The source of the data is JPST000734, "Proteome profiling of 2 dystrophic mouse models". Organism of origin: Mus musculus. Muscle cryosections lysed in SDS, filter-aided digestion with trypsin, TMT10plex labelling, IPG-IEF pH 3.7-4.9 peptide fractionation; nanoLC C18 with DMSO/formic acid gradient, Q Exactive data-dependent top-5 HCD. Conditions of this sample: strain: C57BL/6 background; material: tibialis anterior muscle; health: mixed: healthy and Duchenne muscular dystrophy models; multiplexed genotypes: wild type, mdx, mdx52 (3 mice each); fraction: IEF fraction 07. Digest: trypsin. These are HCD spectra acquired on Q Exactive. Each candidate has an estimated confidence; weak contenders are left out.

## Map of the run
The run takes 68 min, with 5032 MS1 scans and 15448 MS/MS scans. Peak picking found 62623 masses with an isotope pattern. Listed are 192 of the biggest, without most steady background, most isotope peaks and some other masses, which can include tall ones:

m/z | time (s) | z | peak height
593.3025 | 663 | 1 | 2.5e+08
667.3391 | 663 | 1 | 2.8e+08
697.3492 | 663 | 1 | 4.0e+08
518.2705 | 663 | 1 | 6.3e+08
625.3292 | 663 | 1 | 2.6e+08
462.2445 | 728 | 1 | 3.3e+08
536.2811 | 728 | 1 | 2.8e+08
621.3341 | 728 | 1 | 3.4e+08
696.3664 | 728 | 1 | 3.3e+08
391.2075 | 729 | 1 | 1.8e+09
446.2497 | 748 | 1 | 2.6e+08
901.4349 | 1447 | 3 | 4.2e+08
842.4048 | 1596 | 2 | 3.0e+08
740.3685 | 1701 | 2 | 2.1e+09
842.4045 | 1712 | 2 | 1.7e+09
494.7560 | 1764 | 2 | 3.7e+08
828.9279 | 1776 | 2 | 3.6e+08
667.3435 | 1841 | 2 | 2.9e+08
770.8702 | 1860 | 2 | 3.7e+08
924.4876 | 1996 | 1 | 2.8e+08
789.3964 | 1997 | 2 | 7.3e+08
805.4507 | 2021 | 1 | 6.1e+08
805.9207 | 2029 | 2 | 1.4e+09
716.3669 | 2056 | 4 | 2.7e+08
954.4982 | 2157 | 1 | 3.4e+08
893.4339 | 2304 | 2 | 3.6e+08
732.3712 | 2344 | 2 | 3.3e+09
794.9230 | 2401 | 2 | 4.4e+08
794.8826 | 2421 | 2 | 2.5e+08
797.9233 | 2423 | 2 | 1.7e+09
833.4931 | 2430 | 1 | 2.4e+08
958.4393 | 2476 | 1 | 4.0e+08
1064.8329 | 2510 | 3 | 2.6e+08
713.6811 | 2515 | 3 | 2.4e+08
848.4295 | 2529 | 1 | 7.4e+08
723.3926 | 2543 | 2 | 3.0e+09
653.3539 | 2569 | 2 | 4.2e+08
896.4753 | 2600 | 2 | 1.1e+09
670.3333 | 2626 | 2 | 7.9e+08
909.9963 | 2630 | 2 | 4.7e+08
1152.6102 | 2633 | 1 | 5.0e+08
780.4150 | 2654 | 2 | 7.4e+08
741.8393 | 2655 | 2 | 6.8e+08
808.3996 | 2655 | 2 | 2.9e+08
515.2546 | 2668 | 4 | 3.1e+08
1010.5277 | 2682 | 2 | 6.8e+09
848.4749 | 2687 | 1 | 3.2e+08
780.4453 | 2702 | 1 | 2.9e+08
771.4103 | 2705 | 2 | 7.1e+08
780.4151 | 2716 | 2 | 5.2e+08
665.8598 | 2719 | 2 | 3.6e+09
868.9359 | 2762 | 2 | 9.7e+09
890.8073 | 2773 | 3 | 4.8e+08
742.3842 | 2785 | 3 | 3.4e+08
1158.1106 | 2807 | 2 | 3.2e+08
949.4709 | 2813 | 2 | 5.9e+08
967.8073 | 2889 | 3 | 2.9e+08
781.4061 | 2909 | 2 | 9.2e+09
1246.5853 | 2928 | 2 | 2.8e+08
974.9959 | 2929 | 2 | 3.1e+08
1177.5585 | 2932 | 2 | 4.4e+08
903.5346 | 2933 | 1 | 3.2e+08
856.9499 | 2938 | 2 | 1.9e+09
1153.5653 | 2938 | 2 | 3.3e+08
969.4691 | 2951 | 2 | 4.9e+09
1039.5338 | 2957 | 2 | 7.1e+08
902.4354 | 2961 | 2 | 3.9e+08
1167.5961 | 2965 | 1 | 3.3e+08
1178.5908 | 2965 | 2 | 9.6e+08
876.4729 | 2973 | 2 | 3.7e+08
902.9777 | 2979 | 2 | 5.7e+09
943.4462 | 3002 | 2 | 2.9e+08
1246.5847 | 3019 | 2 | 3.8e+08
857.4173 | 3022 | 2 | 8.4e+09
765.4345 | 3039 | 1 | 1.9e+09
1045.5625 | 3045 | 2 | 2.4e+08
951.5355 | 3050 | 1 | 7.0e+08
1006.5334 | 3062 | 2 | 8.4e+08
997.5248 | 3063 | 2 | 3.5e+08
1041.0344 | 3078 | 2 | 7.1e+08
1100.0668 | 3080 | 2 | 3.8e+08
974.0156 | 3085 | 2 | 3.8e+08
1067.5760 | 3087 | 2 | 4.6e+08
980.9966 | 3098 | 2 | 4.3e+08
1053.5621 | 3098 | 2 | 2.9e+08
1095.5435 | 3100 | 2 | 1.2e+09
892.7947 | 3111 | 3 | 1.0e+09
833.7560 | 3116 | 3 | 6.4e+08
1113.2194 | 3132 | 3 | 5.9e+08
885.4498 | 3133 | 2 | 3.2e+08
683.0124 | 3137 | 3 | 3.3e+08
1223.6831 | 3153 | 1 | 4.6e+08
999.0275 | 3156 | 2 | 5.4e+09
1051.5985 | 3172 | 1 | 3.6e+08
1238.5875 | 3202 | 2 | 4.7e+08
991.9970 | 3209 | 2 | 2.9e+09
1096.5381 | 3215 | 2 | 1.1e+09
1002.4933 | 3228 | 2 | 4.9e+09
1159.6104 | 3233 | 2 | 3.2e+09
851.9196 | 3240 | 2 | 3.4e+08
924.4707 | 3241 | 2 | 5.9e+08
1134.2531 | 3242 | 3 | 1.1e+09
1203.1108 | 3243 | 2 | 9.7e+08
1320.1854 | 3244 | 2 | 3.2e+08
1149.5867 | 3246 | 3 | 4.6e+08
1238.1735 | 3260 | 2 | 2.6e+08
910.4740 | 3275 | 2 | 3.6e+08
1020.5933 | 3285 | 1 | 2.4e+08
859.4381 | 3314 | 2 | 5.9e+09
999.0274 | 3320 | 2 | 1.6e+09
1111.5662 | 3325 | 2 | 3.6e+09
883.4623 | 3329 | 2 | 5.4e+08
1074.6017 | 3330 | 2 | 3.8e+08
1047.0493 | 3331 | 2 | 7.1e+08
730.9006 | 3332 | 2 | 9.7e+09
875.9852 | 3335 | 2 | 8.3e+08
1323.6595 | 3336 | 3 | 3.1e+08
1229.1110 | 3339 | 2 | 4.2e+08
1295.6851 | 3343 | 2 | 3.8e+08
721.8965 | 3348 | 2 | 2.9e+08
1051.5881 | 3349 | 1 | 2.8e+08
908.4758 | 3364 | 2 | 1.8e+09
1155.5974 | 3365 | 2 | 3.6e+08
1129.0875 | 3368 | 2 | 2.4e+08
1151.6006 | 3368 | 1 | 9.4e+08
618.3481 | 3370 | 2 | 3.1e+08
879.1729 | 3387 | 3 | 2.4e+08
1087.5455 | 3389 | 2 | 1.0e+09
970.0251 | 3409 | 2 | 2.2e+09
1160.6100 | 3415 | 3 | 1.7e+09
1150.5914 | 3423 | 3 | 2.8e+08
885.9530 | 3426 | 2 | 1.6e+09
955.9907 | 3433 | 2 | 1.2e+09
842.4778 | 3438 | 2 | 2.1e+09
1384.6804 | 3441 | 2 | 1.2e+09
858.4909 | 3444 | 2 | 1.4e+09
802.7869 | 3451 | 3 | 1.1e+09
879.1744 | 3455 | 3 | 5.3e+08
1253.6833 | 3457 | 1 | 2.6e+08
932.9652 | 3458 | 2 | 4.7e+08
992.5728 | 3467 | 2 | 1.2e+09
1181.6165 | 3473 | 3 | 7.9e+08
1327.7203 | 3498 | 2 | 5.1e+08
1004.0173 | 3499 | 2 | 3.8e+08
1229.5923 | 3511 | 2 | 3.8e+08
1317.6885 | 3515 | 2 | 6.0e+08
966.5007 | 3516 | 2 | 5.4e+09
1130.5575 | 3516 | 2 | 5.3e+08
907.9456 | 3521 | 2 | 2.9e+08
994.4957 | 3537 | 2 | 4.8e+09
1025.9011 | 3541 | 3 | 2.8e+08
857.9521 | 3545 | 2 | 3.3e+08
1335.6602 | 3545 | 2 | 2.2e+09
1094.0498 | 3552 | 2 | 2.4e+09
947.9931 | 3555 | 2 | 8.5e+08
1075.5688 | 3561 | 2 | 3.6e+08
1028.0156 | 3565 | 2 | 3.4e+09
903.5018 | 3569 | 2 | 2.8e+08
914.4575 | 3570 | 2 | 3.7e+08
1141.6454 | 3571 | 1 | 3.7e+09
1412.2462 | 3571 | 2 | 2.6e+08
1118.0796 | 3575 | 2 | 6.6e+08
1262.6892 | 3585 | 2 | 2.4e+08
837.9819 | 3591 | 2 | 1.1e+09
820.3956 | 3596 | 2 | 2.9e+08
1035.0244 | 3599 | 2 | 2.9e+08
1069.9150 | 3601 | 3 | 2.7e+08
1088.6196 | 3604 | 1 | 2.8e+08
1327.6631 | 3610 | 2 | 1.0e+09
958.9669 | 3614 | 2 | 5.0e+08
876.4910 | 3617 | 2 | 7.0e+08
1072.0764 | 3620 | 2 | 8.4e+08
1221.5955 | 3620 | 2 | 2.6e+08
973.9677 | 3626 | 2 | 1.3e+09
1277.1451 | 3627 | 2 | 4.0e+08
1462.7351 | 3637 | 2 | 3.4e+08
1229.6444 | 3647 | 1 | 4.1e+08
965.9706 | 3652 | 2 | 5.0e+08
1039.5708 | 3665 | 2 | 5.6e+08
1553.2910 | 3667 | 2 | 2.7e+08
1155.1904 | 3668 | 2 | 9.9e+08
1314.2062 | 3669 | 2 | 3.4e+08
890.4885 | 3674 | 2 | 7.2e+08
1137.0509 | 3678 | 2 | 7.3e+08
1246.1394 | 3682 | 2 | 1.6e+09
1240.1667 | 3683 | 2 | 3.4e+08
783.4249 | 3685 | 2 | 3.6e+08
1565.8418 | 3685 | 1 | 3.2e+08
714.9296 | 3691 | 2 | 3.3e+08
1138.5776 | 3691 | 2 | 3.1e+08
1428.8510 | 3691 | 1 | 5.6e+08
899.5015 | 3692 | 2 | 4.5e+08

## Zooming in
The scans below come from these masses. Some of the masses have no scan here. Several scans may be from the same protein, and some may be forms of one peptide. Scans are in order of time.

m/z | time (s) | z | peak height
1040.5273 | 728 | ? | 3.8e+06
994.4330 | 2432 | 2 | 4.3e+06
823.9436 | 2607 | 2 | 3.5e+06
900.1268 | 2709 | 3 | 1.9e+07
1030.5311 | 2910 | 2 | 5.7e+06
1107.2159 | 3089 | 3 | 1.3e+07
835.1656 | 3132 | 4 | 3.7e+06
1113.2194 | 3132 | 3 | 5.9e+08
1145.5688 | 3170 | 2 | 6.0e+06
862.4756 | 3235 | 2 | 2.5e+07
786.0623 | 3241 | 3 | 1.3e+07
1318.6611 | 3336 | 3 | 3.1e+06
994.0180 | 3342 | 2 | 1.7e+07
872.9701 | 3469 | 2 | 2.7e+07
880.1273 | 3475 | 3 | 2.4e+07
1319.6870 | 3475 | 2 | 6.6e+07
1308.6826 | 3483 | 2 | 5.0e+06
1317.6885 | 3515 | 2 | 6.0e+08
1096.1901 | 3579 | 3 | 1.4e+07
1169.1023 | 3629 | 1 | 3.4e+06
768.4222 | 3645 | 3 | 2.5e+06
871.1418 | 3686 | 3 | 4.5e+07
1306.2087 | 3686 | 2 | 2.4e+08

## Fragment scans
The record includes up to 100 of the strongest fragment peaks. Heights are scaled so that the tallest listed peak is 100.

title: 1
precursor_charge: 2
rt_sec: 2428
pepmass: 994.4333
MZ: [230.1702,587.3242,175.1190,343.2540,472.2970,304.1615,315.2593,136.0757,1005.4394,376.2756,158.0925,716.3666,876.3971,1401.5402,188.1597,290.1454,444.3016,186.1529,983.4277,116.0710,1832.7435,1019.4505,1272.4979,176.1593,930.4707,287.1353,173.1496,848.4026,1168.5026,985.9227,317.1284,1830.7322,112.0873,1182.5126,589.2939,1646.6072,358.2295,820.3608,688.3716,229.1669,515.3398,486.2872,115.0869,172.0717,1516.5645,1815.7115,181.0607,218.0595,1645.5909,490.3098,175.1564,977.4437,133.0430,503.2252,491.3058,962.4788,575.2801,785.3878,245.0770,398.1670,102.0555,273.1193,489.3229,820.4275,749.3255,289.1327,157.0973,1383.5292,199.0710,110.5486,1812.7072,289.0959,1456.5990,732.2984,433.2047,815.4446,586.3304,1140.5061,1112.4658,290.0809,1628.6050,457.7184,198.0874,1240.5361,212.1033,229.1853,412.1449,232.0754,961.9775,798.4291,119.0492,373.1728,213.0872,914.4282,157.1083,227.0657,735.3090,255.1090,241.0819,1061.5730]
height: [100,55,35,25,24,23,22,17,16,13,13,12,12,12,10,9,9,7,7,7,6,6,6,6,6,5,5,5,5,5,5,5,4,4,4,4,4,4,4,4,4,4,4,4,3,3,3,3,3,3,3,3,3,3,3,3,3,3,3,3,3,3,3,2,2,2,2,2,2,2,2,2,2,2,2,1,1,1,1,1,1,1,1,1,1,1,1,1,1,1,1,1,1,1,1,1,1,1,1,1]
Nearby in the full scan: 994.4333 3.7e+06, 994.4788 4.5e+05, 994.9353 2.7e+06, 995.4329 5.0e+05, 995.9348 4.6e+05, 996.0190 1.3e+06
ID: unidentified

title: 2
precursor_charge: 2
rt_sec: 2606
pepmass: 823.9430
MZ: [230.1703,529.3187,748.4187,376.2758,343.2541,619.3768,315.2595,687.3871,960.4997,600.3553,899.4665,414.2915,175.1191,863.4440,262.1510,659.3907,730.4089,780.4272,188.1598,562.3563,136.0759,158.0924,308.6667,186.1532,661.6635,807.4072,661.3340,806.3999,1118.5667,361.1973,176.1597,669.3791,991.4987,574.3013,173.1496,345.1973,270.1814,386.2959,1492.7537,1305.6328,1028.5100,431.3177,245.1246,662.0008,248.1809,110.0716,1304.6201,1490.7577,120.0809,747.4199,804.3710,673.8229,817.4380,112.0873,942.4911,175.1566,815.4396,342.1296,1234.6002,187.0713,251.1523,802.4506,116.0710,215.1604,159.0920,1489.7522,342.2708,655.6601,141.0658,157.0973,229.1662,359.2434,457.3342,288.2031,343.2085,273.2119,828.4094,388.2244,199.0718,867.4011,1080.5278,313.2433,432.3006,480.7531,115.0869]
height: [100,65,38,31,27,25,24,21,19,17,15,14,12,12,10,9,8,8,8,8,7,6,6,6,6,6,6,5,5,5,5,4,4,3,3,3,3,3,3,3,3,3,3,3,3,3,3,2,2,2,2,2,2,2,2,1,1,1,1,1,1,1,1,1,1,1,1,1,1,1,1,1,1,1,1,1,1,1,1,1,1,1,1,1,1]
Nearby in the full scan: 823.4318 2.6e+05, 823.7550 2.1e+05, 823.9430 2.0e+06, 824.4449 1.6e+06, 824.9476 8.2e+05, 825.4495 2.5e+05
ID: (+229.16)-IADASPDEGWK(+229.16)
Confidence: near certain, 99%
Source protein: Titin (Ttn, A2ASS6)
Annotated peaks:
immonium W	159.0920
int AD	187.0713
intact tag	230.1703
a1	315.2595
int PDE	342.1296
b1	343.2541
y1	376.2758
a2	386.2959
b2	414.2915
y6^2	480.7531
b3	529.3187
y2	562.3563
b4	600.3553
y3	619.3768
a5	659.3907
b5-18	669.3791
b5	687.3871
y4-18	730.4089
y4	748.4187
y5	863.4440
b7	899.4665
y6-18	942.4911
y6	960.4997
b8	1028.5100
y8	1118.5667
y10	1304.6201
y10 isotope	1305.6328

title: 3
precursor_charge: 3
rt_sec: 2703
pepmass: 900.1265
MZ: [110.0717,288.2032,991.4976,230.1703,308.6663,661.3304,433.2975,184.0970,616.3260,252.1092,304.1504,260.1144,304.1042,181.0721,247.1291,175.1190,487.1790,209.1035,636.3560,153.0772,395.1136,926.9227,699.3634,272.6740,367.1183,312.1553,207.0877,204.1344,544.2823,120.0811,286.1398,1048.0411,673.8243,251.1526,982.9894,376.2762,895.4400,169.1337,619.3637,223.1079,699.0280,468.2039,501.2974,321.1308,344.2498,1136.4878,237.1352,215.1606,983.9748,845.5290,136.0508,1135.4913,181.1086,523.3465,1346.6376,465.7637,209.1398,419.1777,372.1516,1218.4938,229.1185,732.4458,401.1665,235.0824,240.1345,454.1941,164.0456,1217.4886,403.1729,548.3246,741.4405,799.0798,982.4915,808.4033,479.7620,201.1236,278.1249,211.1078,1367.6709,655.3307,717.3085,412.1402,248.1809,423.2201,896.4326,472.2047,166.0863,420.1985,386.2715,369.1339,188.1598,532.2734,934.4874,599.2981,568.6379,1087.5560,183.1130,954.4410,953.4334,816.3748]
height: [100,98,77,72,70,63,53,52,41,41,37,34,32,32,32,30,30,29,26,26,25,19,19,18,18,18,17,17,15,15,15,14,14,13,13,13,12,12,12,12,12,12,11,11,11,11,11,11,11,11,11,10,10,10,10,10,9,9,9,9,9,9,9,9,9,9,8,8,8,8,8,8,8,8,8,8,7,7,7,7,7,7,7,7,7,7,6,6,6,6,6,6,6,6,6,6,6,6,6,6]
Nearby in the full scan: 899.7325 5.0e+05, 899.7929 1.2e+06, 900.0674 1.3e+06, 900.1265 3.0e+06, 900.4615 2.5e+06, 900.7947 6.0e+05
ID: (+229.16)-RDDQTLESGDK(+100.02)YDIIADGK(+229.16) as its M+1 isotope
Confidence: very likely, 90%
Source protein: Titin (Ttn, A2ASS6)
Annotated peaks:
intact tag	230.1703
b2^2	251.1526
b3^2	308.6663
y1	376.2762
b1	386.2715
b5^2	423.2201
y2	433.2975
b6^2	479.7620
b2	501.2974
b7^2	544.2823
y3	548.3246
b3-17	599.2981
b3	616.3260
y4	619.3637
b10^2	673.8243
y5	732.4458
y6	845.5290
b13^2	926.9227
b7	1087.5560
b10	1346.6376

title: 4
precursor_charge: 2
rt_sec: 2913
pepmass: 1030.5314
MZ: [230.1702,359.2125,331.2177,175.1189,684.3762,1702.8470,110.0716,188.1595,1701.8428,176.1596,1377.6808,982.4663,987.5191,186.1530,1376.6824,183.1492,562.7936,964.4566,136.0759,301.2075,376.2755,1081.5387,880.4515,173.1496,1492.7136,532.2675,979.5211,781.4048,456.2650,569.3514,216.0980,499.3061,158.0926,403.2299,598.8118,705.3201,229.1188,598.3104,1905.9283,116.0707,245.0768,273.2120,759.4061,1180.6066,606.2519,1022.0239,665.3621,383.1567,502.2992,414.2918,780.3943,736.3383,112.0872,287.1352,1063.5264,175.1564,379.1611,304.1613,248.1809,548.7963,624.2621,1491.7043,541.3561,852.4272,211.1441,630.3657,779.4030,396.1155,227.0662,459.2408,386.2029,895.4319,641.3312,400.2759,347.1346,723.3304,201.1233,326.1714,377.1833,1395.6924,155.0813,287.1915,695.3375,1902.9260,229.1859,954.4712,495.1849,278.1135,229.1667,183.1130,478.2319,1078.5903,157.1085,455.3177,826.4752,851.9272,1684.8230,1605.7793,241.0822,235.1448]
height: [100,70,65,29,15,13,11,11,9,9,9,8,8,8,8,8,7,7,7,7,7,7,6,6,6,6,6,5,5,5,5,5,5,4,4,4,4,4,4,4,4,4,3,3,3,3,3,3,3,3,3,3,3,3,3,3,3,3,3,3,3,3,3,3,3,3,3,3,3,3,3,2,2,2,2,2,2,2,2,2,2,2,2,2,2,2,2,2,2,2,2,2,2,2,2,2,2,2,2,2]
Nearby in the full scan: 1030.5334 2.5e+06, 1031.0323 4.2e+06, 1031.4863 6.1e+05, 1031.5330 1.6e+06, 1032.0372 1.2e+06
ID: (+229.16)-EPLDD(-18.01)GGSVVTNYVVER
Confidence: very likely, 90%
Source protein: Titin (Ttn, A2ASS6)
Annotated peaks:
immonium R-17	112.0872
immonium Y	136.0759
y1-18	157.1085
y1-17	158.0926
y1	175.1189
int VT-18	183.1130
int PL-28	183.1492
int VT	201.1233
int PL	211.1441
int TN	216.0980
int LD	229.1188
intact tag	230.1702
int NY	278.1135
y2-17	287.1352
y2	304.1613
int PLD	326.1714
a1	331.2177
b1	359.2125
int NYV	377.1833
int TNY	379.1611
int LDD(-18.01)G	383.1567
y3-17	386.2029
y3	403.2299
b2	456.2650
int VTNY	478.2319
y4	502.2992
a3	541.3561
b3	569.3514
y5	665.3621
b4	684.3762
y6	779.4030
y7	880.4515
b7	895.4319
a8	954.4712
b8-18	964.4566
y8	979.5211
b8	982.4663
precursor-17^2	1022.0239
b9-18	1063.5264
y9	1078.5903
b9	1081.5387
b10	1180.6066
y13	1376.6824
b12-18	1377.6808
b12	1395.6924
y14	1491.7043
y16-17	1684.8230
y16	1701.8428
y16 isotope	1702.8470

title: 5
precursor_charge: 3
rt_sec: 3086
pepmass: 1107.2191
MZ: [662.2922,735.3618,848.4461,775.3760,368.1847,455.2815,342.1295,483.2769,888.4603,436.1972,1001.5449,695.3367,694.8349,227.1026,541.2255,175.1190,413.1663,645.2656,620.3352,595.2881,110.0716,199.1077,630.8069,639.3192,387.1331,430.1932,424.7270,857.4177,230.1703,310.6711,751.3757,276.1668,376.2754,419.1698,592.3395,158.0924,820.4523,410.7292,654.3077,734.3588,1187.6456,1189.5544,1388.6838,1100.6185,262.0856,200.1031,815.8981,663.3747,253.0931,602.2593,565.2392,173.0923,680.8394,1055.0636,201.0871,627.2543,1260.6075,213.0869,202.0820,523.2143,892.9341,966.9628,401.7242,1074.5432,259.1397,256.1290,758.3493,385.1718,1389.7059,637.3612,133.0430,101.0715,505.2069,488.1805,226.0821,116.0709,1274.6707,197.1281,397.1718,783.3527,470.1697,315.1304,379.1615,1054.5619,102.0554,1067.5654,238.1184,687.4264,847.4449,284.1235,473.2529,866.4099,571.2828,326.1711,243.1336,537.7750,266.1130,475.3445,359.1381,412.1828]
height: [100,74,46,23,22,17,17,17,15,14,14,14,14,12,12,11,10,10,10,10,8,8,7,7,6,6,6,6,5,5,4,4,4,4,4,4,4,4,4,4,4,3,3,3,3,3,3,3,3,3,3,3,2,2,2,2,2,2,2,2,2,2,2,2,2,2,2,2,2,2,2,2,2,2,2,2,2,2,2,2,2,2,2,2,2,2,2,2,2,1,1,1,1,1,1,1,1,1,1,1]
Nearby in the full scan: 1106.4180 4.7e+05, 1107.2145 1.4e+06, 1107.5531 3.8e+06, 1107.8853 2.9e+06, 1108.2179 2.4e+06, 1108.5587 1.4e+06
ID: (+229.16)-D(-18.01)GVHDIPEDAQLETAENSSVIIIPEC(+57.02)TR
Confidence: very likely, 85%
Source protein: Titin (Ttn, A2ASS6)
Annotated peaks:
immonium Q	101.0715
immonium E	102.0554
immonium H	110.0716
immonium C(cam)	133.0430
y1-17	158.0924
int TA	173.0923
y1	175.1190
int PE-28	199.1077
int AQ	200.1031
int AE	201.0871
int NS	202.0820
int PE	227.1026
intact tag	230.1703
int LE	243.1336
int HD	253.0931
y2-17	259.1397
int C(+57.02)T	262.0856
y2	276.1668
b4^2	310.6711
int DAQ	315.1304
int DIP	326.1711
int PED	342.1295
b5^2	368.1847
int PEC(+57.02)	387.1331
int PEDA	413.1663
y3-17	419.1698
b6^2	424.7270
y3	436.1972
a3	455.2815
b7^2	473.2529
b3	483.2769
int PEC(+57.02)T	488.1805
b8^2	537.7750
int PEDAQ	541.2255
y4	565.2392
a4	592.3395
b9^2	595.2881
b4	620.3352
b10^2	630.8069
y5-17	645.2656
int PEDAQL	654.3077
y5	662.2922
b11^2	694.8349
b11^2 isotope	695.3367
b5	735.3618
b12^2	751.3757
y6-17	758.3493
y6	775.3760
b13^2	815.8981
a6	820.4523
b6	848.4461
b14-18^2	857.4177
y7	888.4603
b15-18^2	892.9341
y8	1001.5449
b8	1074.5432
y9	1100.6185
y10	1187.6456
b10	1260.6075
y11	1274.6707

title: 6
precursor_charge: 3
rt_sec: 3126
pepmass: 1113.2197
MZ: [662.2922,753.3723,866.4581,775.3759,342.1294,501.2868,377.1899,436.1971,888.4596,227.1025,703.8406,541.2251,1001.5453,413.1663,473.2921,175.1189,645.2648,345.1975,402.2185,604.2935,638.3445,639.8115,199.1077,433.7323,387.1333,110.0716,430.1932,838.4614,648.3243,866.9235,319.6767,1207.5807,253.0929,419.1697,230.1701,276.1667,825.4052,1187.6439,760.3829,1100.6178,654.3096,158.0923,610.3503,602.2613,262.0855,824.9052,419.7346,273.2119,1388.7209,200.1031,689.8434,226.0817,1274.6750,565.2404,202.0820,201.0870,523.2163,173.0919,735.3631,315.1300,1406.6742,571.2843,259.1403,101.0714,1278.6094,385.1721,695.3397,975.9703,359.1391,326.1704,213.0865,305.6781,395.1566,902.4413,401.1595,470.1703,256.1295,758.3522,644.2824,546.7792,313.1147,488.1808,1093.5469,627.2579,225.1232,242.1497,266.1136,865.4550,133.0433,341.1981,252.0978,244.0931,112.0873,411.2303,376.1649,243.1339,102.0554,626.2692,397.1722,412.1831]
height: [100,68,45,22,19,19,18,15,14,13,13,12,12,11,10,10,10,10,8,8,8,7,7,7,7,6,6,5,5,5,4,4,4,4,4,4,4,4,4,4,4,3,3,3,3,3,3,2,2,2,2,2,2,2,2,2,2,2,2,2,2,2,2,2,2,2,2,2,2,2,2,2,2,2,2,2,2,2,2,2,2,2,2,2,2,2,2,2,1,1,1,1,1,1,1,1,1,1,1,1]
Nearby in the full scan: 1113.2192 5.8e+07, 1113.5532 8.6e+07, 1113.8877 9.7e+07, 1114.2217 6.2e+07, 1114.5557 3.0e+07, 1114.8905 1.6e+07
Against scan 5, the neutral mass is about 18.00 Da heavier. The peaks in common include that scan's y4, y5, y6, y7, y8, y9, y10 and y11. Shifted by that mass, divided by the ion's charge: that scan's b3 to 501.2868, b4 to 638.3445, b4^2 to 319.6767, b5 to 753.3723, b5^2 to 377.1899.
ID: (+229.16)-DGVHDIPEDAQLETAENSSVIIIPEC(+57.02)TR
Confidence: near certain, 99%
Source protein: Titin (Ttn, A2ASS6)
Annotated peaks:
immonium Q	101.0714
immonium E	102.0554
immonium H	110.0716
immonium R-17	112.0873
immonium C(cam)	133.0433
y1-17	158.0923
int TA	173.0919
y1	175.1189
int PE-28	199.1077
int AQ	200.1031
int AE	201.0870
int NS	202.0820
int LE-18	225.1232
int EN-18	226.0817
int PE	227.1025
intact tag	230.1701
int QL	242.1497
int LE	243.1339
int EN	244.0931
int HD	253.0929
y2-17	259.1403
int C(+57.02)T	262.0855
y2	276.1667
int DAQ	315.1300
b4^2	319.6767
int DIP	326.1704
int PED	342.1294
b1	345.1975
b5^2	377.1899
int PEC(+57.02)	387.1333
b2	402.2185
int PEDA	413.1663
y3-17	419.1697
b6^2	433.7323
y3	436.1971
a3	473.2921
int PEC(+57.02)T	488.1808
b3	501.2868
int PEDAQ	541.2251
b8^2	546.7792
y4	565.2404
b9^2	604.2935
a4	610.3503
b4	638.3445
b10^2	639.8115
y5-18	644.2824
y5-17	645.2648
int PEDAQL	654.3096
y5	662.2922
b11^2	703.8406
b5-18	735.3631
b5	753.3723
y6-17	758.3522
b12^2	760.3829
y6	775.3759
b13^2	824.9052
b13^2 isotope	825.4052
a6	838.4614
b6	866.4581
y7	888.4596
b15-17^2	902.4413
y8	1001.5453
y9	1100.6178
y10	1187.6439
b9	1207.5807
y11	1274.6750
b10	1278.6094
y12	1388.7209
b11	1406.6742

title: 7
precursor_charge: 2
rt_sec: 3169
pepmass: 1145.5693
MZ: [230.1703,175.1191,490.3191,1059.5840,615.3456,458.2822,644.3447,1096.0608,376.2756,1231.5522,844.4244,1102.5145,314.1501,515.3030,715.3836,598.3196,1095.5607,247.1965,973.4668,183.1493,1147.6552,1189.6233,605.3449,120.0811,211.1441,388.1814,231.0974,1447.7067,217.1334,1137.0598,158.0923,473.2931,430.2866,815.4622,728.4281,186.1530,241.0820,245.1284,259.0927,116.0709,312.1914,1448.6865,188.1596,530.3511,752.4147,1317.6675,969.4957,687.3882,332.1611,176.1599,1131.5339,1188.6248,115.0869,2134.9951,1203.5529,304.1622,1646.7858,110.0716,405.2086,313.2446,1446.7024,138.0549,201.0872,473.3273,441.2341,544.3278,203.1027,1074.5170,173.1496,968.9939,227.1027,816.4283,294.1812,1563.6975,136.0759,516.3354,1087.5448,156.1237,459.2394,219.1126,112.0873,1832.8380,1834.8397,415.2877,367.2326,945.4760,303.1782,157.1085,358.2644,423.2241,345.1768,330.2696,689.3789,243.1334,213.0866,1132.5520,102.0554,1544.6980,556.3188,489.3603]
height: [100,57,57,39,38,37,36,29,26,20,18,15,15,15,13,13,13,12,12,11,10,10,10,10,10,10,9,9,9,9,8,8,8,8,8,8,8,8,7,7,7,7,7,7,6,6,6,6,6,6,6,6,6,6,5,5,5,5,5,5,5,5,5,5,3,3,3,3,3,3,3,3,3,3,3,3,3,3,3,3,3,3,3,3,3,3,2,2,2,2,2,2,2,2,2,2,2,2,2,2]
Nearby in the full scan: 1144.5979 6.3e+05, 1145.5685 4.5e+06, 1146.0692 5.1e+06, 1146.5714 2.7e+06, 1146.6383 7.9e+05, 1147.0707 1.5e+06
ID: (+229.16)-K(+100.02)GEAEEEEPFSLPLTER
Confidence: very likely, 90%
Source protein: Titin (Ttn, A2ASS6)
Annotated peaks:
immonium E	102.0554
immonium R-17	112.0873
immonium F	120.0811
y1-18	157.1085
y1-17	158.0923
y1	175.1191
int LP-28	183.1493
int EA	201.0872
int TE-28	203.1027
int LP	211.1441
int TE-18	213.0866
int PF-28	217.1334
int EP	227.1027
intact tag	230.1703
int TE	231.0974
int EE-18	241.0820
int PF	245.1284
int EE	259.0927
int PLT-18	294.1812
y2	304.1622
int PLT	312.1914
int PFS-18	314.1501
int PFS	332.1611
y3-17	388.1814
y3	405.2086
a1	430.2866
int PLTE	441.2341
b1	458.2822
b2	515.3030
y5-17	598.3196
y5	615.3456
b3	644.3447
a4	687.3882
b4	715.3836
y6	728.4281
y7	815.4622
a5	816.4283
b5	844.4244
a6	945.4760
b6	973.4668
y9	1059.5840
a7	1074.5170
b7	1102.5145
precursor-17^2	1137.0598
y10	1188.6248
a8	1203.5529
b8	1231.5522
y11	1317.6675
y12	1446.7024
y12 isotope	1447.7067
b11-18	1544.6980
y14	1646.7858
y16	1832.8380

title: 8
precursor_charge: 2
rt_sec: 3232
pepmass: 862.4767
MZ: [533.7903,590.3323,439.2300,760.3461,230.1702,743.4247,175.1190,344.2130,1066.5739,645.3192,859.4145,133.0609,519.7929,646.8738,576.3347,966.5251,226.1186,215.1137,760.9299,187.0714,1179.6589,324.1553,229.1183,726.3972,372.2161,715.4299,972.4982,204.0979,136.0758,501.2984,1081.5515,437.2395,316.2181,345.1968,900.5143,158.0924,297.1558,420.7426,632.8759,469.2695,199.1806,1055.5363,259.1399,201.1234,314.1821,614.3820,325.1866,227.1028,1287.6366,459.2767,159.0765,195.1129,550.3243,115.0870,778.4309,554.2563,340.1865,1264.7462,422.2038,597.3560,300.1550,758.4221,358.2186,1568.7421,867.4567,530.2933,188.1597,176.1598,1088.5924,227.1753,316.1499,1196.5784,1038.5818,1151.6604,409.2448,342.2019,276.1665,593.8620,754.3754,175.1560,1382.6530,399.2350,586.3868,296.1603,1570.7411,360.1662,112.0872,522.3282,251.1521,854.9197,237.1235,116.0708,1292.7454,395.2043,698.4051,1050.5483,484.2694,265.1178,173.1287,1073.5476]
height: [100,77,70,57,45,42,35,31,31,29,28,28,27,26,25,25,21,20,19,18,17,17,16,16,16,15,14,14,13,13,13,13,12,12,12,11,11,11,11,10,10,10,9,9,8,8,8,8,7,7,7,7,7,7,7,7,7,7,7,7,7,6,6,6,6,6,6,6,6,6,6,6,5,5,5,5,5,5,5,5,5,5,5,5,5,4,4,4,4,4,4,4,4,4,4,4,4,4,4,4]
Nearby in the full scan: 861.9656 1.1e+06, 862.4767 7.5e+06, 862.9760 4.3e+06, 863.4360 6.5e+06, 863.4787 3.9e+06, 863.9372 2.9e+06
ID: (+229.16)-DRLEPPELILDAN
Confidence: near certain, 99%
Source protein: Titin (Ttn, A2ASS6)
Annotated peaks:
immonium R-17	112.0872
y1	133.0609
y2-17	187.0714
y2	204.0979
intact tag	230.1702
int LDA	300.1550
int EPP	324.1553
int LEP	340.1865
int ILD	342.2019
b1	345.1968
int RLE	399.2350
int LEPP	437.2395
b6^2	469.2695
b2-17	484.2694
b2	501.2984
b7^2	533.7903
int PPELI	550.3243
a3	586.3868
b8^2	590.3323
b3-17	597.3560
b3	614.3820
b9^2	646.8738
a4	715.4299
b4-17	726.3972
b4	743.4247
b11^2	760.9299
a7	1038.5818
b7	1066.5739
a8	1151.6604
b8	1179.6589
a9	1264.7462
b9	1292.7454

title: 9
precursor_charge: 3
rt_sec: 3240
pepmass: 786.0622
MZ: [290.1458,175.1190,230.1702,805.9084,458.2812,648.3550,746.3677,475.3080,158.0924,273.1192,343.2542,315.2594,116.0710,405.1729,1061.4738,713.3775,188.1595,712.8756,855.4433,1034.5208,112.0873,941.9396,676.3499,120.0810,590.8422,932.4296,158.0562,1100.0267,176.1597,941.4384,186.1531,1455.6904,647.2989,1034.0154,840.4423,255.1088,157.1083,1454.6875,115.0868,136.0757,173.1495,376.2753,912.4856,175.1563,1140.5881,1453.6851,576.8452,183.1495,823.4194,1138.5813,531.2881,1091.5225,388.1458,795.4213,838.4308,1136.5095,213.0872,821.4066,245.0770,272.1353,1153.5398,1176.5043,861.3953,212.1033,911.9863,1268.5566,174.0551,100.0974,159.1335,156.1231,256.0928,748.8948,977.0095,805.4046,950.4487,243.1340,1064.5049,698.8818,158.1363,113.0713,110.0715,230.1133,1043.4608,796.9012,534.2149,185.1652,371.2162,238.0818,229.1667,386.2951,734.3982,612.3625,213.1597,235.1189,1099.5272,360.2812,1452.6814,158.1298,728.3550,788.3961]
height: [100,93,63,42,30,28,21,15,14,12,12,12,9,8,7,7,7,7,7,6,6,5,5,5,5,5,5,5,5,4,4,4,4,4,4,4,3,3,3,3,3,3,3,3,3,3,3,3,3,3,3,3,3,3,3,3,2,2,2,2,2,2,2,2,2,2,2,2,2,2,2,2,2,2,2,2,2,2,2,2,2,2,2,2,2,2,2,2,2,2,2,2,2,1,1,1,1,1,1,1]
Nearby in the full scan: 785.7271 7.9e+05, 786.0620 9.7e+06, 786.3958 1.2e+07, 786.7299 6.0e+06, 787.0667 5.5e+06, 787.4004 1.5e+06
ID: (+229.16)-IDW(+31.99)FK(+229.16)DEADVLEDDR
Confidence: very likely, 90%
Source protein: Titin (Ttn, A2ASS6)
Annotated peaks:
immonium R-17	112.0873
immonium F	120.0810
y1-18	157.1083
y1-17	158.0924
y1	175.1190
int VL-28	185.1652
int VL	213.1597
intact tag	230.1702
int LE	243.1340
int DE	245.0770
y2-18	272.1353
y2-17	273.1192
y2	290.1458
a1	315.2594
b1	343.2542
y3-17	388.1458
y3	405.1729
b2	458.2812
y4	534.2149
b5^2	590.8422
y5	647.2989
b6^2	648.3550
b3	676.3499
b7^2	712.8756
b7^2 isotope	713.3775
y6-18	728.3550
y6	746.3677
a4	795.4213
b9-18^2	796.9012
b4-18	805.4046
b9^2	805.9084
b4	823.4194
int DW(+31.99)FK(+229.16)	838.4308
b10^2	855.4433
y7	861.3953
b11^2	911.9863
b11^2 isotope	912.4856
y8	932.4296
y13-17^2	941.4384
y13-17^2 isotope	941.9396
b13^2	1034.0154
b13^2 isotope	1034.5208
y9-18	1043.4608
y9	1061.4738
y10	1176.5043

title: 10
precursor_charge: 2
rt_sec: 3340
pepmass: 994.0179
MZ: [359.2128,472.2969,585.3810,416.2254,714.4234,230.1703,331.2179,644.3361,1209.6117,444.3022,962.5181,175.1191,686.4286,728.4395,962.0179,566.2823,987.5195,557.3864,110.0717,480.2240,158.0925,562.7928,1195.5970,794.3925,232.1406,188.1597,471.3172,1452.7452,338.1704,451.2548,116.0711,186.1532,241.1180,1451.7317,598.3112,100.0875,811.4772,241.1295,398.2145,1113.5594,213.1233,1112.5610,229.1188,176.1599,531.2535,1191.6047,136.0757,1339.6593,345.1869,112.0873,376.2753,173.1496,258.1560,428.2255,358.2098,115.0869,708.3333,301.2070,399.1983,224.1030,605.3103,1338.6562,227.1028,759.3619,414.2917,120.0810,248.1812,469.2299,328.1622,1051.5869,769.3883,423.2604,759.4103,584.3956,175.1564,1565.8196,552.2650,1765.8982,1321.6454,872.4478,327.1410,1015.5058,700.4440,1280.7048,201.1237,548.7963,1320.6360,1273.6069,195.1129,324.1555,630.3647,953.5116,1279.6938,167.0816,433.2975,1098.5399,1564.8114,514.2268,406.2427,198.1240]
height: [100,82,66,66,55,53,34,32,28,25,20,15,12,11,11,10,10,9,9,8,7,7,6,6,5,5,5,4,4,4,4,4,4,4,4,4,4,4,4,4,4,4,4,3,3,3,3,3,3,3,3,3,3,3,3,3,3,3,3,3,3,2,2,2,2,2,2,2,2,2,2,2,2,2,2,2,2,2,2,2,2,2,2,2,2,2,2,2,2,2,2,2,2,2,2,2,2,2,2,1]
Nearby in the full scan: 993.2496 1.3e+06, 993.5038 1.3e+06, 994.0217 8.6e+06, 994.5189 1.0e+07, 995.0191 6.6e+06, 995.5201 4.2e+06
ID: (+229.16)-EILEPPE(+14.02)IDLDASM(+15.99)R
Confidence: very likely, 85%
Source protein: Titin (Ttn, A2ASS6)
Annotated peaks:
immonium R-17	112.0873
y1-17	158.0925
y1	175.1191
int PP	195.1129
int ID-28	201.1237
int PE(+14.02)-28	213.1233
int EP	227.1028
int ID	229.1188
intact tag	230.1703
int PE(+14.02)	241.1180
y2-64	258.1560
int EPP	324.1555
a1	331.2179
int PPE(+14.02)	338.1704
y3-64	345.1869
b1	359.2128
y4-64	416.2254
a2	444.3022
int PPE(+14.02)I	451.2548
int PE(+14.02)ID	469.2299
b2	472.2969
y4	480.2240
y9-18^2	531.2535
a3	557.3864
int PPE(+14.02)ID	566.2823
b3	585.3810
y6-64	644.3361
a4	686.4286
y6	708.3333
b4	714.4234
y7-64	759.3619
b5	811.4772
y8-64	872.4478
precursor-64^2	962.0179
precursor-64^2 isotope	962.5181
y9-64	1015.5058
b7	1051.5869
y10-64	1112.5610
y10-64 isotope	1113.5594
y11-64	1209.6117
y11	1273.6069
b9	1279.6938
b9 isotope	1280.7048
y12-64	1338.6562
y12-64 isotope	1339.6593
y13-64	1451.7317
y13-64 isotope	1452.7452
y14-64	1564.8114
y14-64 isotope	1565.8196

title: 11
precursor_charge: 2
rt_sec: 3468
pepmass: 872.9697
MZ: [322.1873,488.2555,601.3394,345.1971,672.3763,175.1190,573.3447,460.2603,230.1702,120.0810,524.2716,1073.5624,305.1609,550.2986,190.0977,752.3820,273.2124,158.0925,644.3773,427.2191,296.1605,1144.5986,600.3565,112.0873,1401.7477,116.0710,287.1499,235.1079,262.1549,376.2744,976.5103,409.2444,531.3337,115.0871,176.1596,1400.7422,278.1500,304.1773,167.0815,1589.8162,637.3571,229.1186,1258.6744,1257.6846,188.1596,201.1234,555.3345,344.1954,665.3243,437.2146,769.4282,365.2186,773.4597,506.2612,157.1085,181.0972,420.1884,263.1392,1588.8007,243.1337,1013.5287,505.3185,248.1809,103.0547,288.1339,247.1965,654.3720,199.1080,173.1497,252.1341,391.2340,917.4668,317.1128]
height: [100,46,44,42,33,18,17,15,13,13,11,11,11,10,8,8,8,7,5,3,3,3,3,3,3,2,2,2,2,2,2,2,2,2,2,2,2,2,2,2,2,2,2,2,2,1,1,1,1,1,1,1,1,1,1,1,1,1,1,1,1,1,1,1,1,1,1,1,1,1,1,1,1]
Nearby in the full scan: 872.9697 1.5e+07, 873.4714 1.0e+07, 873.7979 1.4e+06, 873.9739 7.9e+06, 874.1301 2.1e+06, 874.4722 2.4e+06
ID: (+229.16)-DE(+14.02)LAPPTLDLDFR
Confidence: very likely, 90%
Source protein: Titin (Ttn, A2ASS6)
Annotated peaks:
immonium R-17	112.0873
immonium F	120.0810
y1-18	157.1085
y1-17	158.0925
y1	175.1190
int PT-18	181.0972
int PT	199.1080
int LD-28	201.1234
int LD	229.1186
intact tag	230.1702
int PPT-18	278.1500
int PPT	296.1605
y2-18	304.1773
y2-17	305.1609
y2	322.1873
b1	345.1971
int PPTL	409.2444
y3-17	420.1884
int PTLD	427.2191
y3	437.2146
a2	460.2603
b2	488.2555
int PPTLD	524.2716
y4	550.2986
a3	573.3447
b3	601.3394
int PPTLDL	637.3571
a4	644.3773
b4-18	654.3720
y5	665.3243
b4	672.3763
b5	769.4282
y8	976.5103
y9	1073.5624
y10	1144.5986
y11	1257.6846
y12	1400.7422
y12 isotope	1401.7477

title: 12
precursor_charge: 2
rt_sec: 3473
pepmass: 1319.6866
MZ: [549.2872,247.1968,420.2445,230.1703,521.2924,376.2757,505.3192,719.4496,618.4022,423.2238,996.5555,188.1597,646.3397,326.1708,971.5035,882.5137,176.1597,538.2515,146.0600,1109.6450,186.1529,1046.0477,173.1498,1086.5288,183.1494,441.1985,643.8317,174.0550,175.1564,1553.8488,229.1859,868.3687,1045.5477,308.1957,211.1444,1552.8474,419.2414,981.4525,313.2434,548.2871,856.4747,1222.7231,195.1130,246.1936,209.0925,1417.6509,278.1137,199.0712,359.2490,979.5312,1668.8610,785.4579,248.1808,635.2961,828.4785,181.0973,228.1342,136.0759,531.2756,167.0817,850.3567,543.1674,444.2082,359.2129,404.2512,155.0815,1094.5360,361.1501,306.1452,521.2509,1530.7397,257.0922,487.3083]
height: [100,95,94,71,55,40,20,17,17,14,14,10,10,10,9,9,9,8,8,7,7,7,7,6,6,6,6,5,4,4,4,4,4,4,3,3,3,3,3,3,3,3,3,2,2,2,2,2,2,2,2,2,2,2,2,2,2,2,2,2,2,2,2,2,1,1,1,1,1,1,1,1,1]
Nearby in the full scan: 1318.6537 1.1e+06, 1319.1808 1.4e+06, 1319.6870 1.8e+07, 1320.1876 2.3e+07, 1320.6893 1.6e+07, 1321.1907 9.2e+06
ID: (+229.16)-W(+3.99)EPPLDDGGSEIINYTLEK(+229.16)
Confidence: very likely, 90%
Source protein: Titin (Ttn, A2ASS6)
Annotated peaks:
immonium Y	136.0759
int PL-28	183.1494
int PP	195.1130
int PL	211.1444
int IN	228.1342
intact tag	230.1703
int NY	278.1137
int PPL	308.1957
int PLD	326.1708
y1-17	359.2490
y1	376.2757
b1	420.2445
int PPLD	423.2238
int PLDD	441.1985
y2-18	487.3083
y2	505.3192
a2	521.2924
b2-18	531.2756
int PPLDD	538.2515
b2	549.2872
y3	618.4022
b3	646.3397
y4	719.4496
a5	828.4785
b5	856.4747
y5	882.5137
b6	971.5035
y6-17	979.5312
y6	996.5555
y17^2	1045.5477
y17^2 isotope	1046.0477
b7	1086.5288
y7	1109.6450
y8	1222.7231
y12	1552.8474
y12 isotope	1553.8488

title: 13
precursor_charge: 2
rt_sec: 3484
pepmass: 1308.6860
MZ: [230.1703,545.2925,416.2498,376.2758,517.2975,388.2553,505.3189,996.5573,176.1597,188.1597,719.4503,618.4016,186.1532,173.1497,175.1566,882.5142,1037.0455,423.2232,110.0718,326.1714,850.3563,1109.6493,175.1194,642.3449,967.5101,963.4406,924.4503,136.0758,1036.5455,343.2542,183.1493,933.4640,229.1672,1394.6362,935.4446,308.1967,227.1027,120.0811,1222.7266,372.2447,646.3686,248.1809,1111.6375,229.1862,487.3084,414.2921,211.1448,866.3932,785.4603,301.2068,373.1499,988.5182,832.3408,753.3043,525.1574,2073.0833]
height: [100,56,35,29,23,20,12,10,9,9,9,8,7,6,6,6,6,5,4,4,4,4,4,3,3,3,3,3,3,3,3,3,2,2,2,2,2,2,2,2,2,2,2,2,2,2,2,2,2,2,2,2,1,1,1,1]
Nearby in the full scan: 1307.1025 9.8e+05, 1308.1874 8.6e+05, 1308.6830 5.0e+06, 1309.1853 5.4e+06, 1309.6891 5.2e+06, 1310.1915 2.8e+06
Relative to scan 12, the neutral mass is about 22.00 Da lighter. Shared peaks include scan 12's y1, y2, y3, y4, y5, y6, y7 and y8.
ID: (+229.16)-WEPPLDD(-18.01)GGSEIINYTLEK(+229.16)
Confidence: toss-up, 60%
Competing matches: (+229.16)-WEPPLDDGGS(-18.01)EIINYTLEK(+229.16), long shot, 15%; (+229.16)-WEPPLDDGGSE(-18.01)IINYTLEK(+229.16), long shot, 10%
The peaks do not settle the modification site.
Source protein: Titin (Ttn, A2ASS6)
Annotated peaks (top candidate):
immonium Y	136.0758
int PL-28	183.1493
int PL	211.1448
int EP	227.1027
intact tag	230.1703
int PPL	308.1967
int PLD	326.1714
y1	376.2758
a1	388.2553
b1	416.2498
int PPLD	423.2232
y2-18	487.3084
y2	505.3189
a2	517.2975
b2	545.2925
y3	618.4016
b3	642.3449
y4	719.4503
y5	882.5142
b6	967.5101
y6	996.5573
y17^2	1036.5455
y17^2 isotope	1037.0455
y7	1109.6493
y8	1222.7266
b11	1394.6362

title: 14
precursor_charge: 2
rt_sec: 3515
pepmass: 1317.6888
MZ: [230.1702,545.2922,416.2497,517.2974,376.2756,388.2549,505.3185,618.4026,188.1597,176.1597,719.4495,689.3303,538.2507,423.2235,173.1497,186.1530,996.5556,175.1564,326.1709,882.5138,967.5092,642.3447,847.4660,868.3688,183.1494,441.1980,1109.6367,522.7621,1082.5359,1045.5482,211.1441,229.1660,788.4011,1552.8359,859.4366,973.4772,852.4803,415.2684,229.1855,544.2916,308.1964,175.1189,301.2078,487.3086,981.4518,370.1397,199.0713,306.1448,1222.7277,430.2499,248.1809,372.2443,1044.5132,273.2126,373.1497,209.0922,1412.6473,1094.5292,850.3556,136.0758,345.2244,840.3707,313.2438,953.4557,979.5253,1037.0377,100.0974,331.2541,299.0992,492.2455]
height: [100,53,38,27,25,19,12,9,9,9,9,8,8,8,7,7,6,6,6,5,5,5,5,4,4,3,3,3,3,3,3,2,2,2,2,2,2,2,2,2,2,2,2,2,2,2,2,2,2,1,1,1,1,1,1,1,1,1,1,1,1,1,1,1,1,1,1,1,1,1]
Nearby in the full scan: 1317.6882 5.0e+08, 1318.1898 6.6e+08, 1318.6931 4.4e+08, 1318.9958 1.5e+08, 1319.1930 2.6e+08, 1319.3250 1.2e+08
Relative to scan 12, this peptide measures about 4.00 Da lighter. Recurring here: that scan's y3, y4, y5, y6, y7, y8, y12 and y17^2. Shifted by that mass: scan 12's b1 to 416.2497, b2 to 545.2922, b3 to 642.3447, b5 to 852.4803, b6 to 967.5092.
ID: (+229.16)-WEPPLDDGGSEIINYTLEK(+229.16)
Confidence: near certain, 99%
Source protein: Titin (Ttn, A2ASS6)
Annotated peaks:
immonium Y	136.0758
int PL-28	183.1494
int PL	211.1441
intact tag	230.1702
int PPL	308.1964
int PLD	326.1709
y1	376.2756
a1	388.2549
b1	416.2497
int PPLD	423.2235
int PLDD	441.1980
y2-18	487.3086
int INYT	492.2455
y2	505.3185
a2	517.2974
int PPLDD	538.2507
b2	545.2922
y3	618.4026
b3	642.3447
y4	719.4495
b5	852.4803
y5	882.5138
b6	967.5092
y6-17	979.5253
y6	996.5556
y17-17^2	1037.0377
y17^2	1045.5482
b7	1082.5359
y7	1109.6367
y8	1222.7277
b11	1412.6473
y12	1552.8359

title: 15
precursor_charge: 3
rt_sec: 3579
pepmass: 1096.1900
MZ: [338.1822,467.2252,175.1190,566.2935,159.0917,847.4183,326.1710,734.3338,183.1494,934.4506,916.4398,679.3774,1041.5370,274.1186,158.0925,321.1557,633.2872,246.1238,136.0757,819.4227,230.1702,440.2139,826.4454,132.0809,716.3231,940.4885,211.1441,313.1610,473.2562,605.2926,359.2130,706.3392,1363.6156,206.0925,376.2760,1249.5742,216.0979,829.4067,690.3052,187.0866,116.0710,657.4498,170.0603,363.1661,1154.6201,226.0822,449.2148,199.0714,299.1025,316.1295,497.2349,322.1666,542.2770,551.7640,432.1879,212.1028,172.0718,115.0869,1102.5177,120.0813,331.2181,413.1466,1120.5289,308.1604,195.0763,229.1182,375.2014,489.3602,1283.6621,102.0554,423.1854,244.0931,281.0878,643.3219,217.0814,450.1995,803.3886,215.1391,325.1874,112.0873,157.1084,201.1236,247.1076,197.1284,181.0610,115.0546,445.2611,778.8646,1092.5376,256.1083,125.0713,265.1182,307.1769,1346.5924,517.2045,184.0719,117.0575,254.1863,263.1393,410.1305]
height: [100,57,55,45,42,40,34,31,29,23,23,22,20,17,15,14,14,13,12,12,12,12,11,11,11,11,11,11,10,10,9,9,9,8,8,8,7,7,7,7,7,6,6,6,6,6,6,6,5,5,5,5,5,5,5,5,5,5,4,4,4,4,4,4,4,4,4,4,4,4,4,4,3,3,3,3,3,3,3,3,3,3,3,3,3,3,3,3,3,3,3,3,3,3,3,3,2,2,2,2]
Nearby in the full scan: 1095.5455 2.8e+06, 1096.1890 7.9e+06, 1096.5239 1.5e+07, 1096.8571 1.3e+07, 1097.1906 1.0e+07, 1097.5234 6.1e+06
ID: (+229.16)-ENC(+57.02)TISWENPLDNGGSEITNFIVEYR
Confidence: near certain, 99%
Source protein: Titin (Ttn, A2ASS6)
Annotated peaks:
immonium E	102.0554
immonium R-17	112.0873
immonium F	120.0813
immonium Y	136.0757
y1-18	157.1084
y1-17	158.0925
immonium W	159.0917
int NG	172.0718
y1	175.1190
int PL-28	183.1494
int TI-18	197.1284
int SE-18	199.0714
int IS	201.1236
int PL	211.1441
int NP	212.1028
int TI	215.1391
int TN	216.0979
int SE	217.0814
int EN-18	226.0822
int LD	229.1182
intact tag	230.1702
int EN	244.0931
int SW-28	246.1238
int SW-18	256.1083
int SW	274.1186
int WE	316.1295
y2-17	321.1557
int NPL	325.1874
int PLD	326.1710
a1	331.2181
y2	338.1822
b1	359.2130
int TNF	363.1661
int NFI	375.2014
int NPLD	440.2139
a2	445.2611
y3-18	449.2148
y3-17	450.1995
y3	467.2252
b2	473.2562
int PLDNG	497.2349
int SWEN	517.2045
y4	566.2935
a3	605.2926
b3	633.2872
y5	679.3774
a4	706.3392
b4-18	716.3231
b4	734.3338
a5	819.4227
y6	826.4454
b5-18	829.4067
b5	847.4183
b6-18	916.4398
b6	934.4506
y7	940.4885
y8	1041.5370
a7	1092.5376
b7-18	1102.5177
b7	1120.5289
y9	1154.6201
b8	1249.5742
y10	1283.6621
b9-17	1346.5924
b9	1363.6156

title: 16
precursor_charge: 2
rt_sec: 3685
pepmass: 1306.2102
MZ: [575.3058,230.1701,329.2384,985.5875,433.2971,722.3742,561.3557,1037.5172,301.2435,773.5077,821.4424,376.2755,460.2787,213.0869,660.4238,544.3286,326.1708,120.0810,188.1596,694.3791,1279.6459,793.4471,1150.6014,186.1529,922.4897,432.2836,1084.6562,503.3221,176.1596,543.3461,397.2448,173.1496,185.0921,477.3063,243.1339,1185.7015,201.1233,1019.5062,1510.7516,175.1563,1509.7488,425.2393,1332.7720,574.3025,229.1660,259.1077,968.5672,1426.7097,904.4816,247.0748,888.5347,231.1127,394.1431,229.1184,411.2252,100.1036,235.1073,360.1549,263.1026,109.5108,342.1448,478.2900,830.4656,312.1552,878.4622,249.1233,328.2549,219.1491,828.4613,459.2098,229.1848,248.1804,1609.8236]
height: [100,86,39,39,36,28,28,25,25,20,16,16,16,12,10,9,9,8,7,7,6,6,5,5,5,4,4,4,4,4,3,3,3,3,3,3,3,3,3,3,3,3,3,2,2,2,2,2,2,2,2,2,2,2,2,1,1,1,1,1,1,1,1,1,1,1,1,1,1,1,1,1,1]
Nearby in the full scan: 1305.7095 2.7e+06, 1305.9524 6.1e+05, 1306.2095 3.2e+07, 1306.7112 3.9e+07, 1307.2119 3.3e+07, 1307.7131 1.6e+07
ID: (+229.16)-VMDFVTDLEFTVPDLVQGK(+229.16)
Confidence: near certain, 99%
Source protein: Titin (Ttn, A2ASS6)
Annotated peaks:
immonium F	120.0810
int PD-28	185.0921
int VT	201.1233
int PD	213.0869
int DL	229.1184
intact tag	230.1701
int FT-18	231.1127
int DF-28	235.1073
int LE	243.1339
int MD	247.0748
int FT	249.1233
int DF	263.1026
a1	301.2435
int VPD	312.1552
int PDL	326.1708
b1	329.2384
y1	376.2755
int MDF	394.1431
int VPDL	425.2393
a2	432.2836
y2	433.2971
int TDLE	459.2098
b2	460.2787
y3-18	543.3461
y3-17	544.3286
y3	561.3557
b3	575.3058
y4	660.4238
a4	694.3791
b4	722.3742
y5	773.5077
a5	793.4471
b5	821.4424
y6	888.5347
b6-18	904.4816
b6	922.4897
y7-17	968.5672
y7	985.5875
b7-18	1019.5062
b7	1037.5172
y8	1084.6562
b8	1150.6014
y9	1185.7015
b9	1279.6459
y10	1332.7720
b10	1426.7097
b11-18	1509.7488
b11-18 isotope	1510.7516

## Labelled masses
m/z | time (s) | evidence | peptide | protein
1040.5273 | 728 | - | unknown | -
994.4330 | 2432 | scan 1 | unknown | -
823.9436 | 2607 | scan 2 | (+229.16)-IADASPDEGWK(+229.16) | Ttn
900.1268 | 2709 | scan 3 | (+229.16)-RDDQTLESGDK(+100.02)YDIIADGK(+229.16) as its M+1 isotope | Ttn
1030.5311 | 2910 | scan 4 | (+229.16)-EPLDD(-18.01)GGSVVTNYVVER | Ttn
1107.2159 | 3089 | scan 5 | (+229.16)-D(-18.01)GVHDIPEDAQLETAENSSVIIIPEC(+57.02)TR | Ttn
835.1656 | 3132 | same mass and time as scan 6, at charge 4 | (+229.16)-DGVHDIPEDAQLETAENSSVIIIPEC(+57.02)TR | Ttn
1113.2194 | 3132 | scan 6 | (+229.16)-DGVHDIPEDAQLETAENSSVIIIPEC(+57.02)TR | Ttn
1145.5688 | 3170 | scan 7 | (+229.16)-K(+100.02)GEAEEEEPFSLPLTER | Ttn
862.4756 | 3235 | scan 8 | (+229.16)-DRLEPPELILDAN | Ttn
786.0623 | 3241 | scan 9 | (+229.16)-IDW(+31.99)FK(+229.16)DEADVLEDDR | Ttn
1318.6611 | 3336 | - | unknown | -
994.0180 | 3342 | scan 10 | (+229.16)-EILEPPE(+14.02)IDLDASM(+15.99)R | Ttn
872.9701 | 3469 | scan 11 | (+229.16)-DE(+14.02)LAPPTLDLDFR | Ttn
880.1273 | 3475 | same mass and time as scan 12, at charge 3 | (+229.16)-W(+3.99)EPPLDDGGSEIINYTLEK(+229.16) | Ttn
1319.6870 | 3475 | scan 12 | (+229.16)-W(+3.99)EPPLDDGGSEIINYTLEK(+229.16) | Ttn
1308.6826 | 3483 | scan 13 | (+229.16)-WEPPLDD(-18.01)GGSEIINYTLEK(+229.16) (site uncertain) | Ttn
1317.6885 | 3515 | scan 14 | (+229.16)-WEPPLDDGGSEIINYTLEK(+229.16) | Ttn
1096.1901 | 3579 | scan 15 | (+229.16)-ENC(+57.02)TISWENPLDNGGSEITNFIVEYR | Ttn
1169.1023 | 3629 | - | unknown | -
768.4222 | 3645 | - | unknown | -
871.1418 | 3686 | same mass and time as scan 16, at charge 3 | (+229.16)-VMDFVTDLEFTVPDLVQGK(+229.16) | Ttn
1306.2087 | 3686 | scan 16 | (+229.16)-VMDFVTDLEFTVPDLVQGK(+229.16) | Ttn

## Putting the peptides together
- Scans 2, 3, 4, 5, 6, 7, 8, 9, 10, 11, 12, 13, 14, 15 and 16: 12 peptides of Titin (Ttn, A2ASS6). These scans cover residues 14375-14393, 15326-15344, 16526-16542, 16611-16629, 17645-17672, 18602-18614, 18639-18653, 19000-19012, 19121-19137, 19805-19830, 20328-20338 and 20388-20402 of its 35213 residues.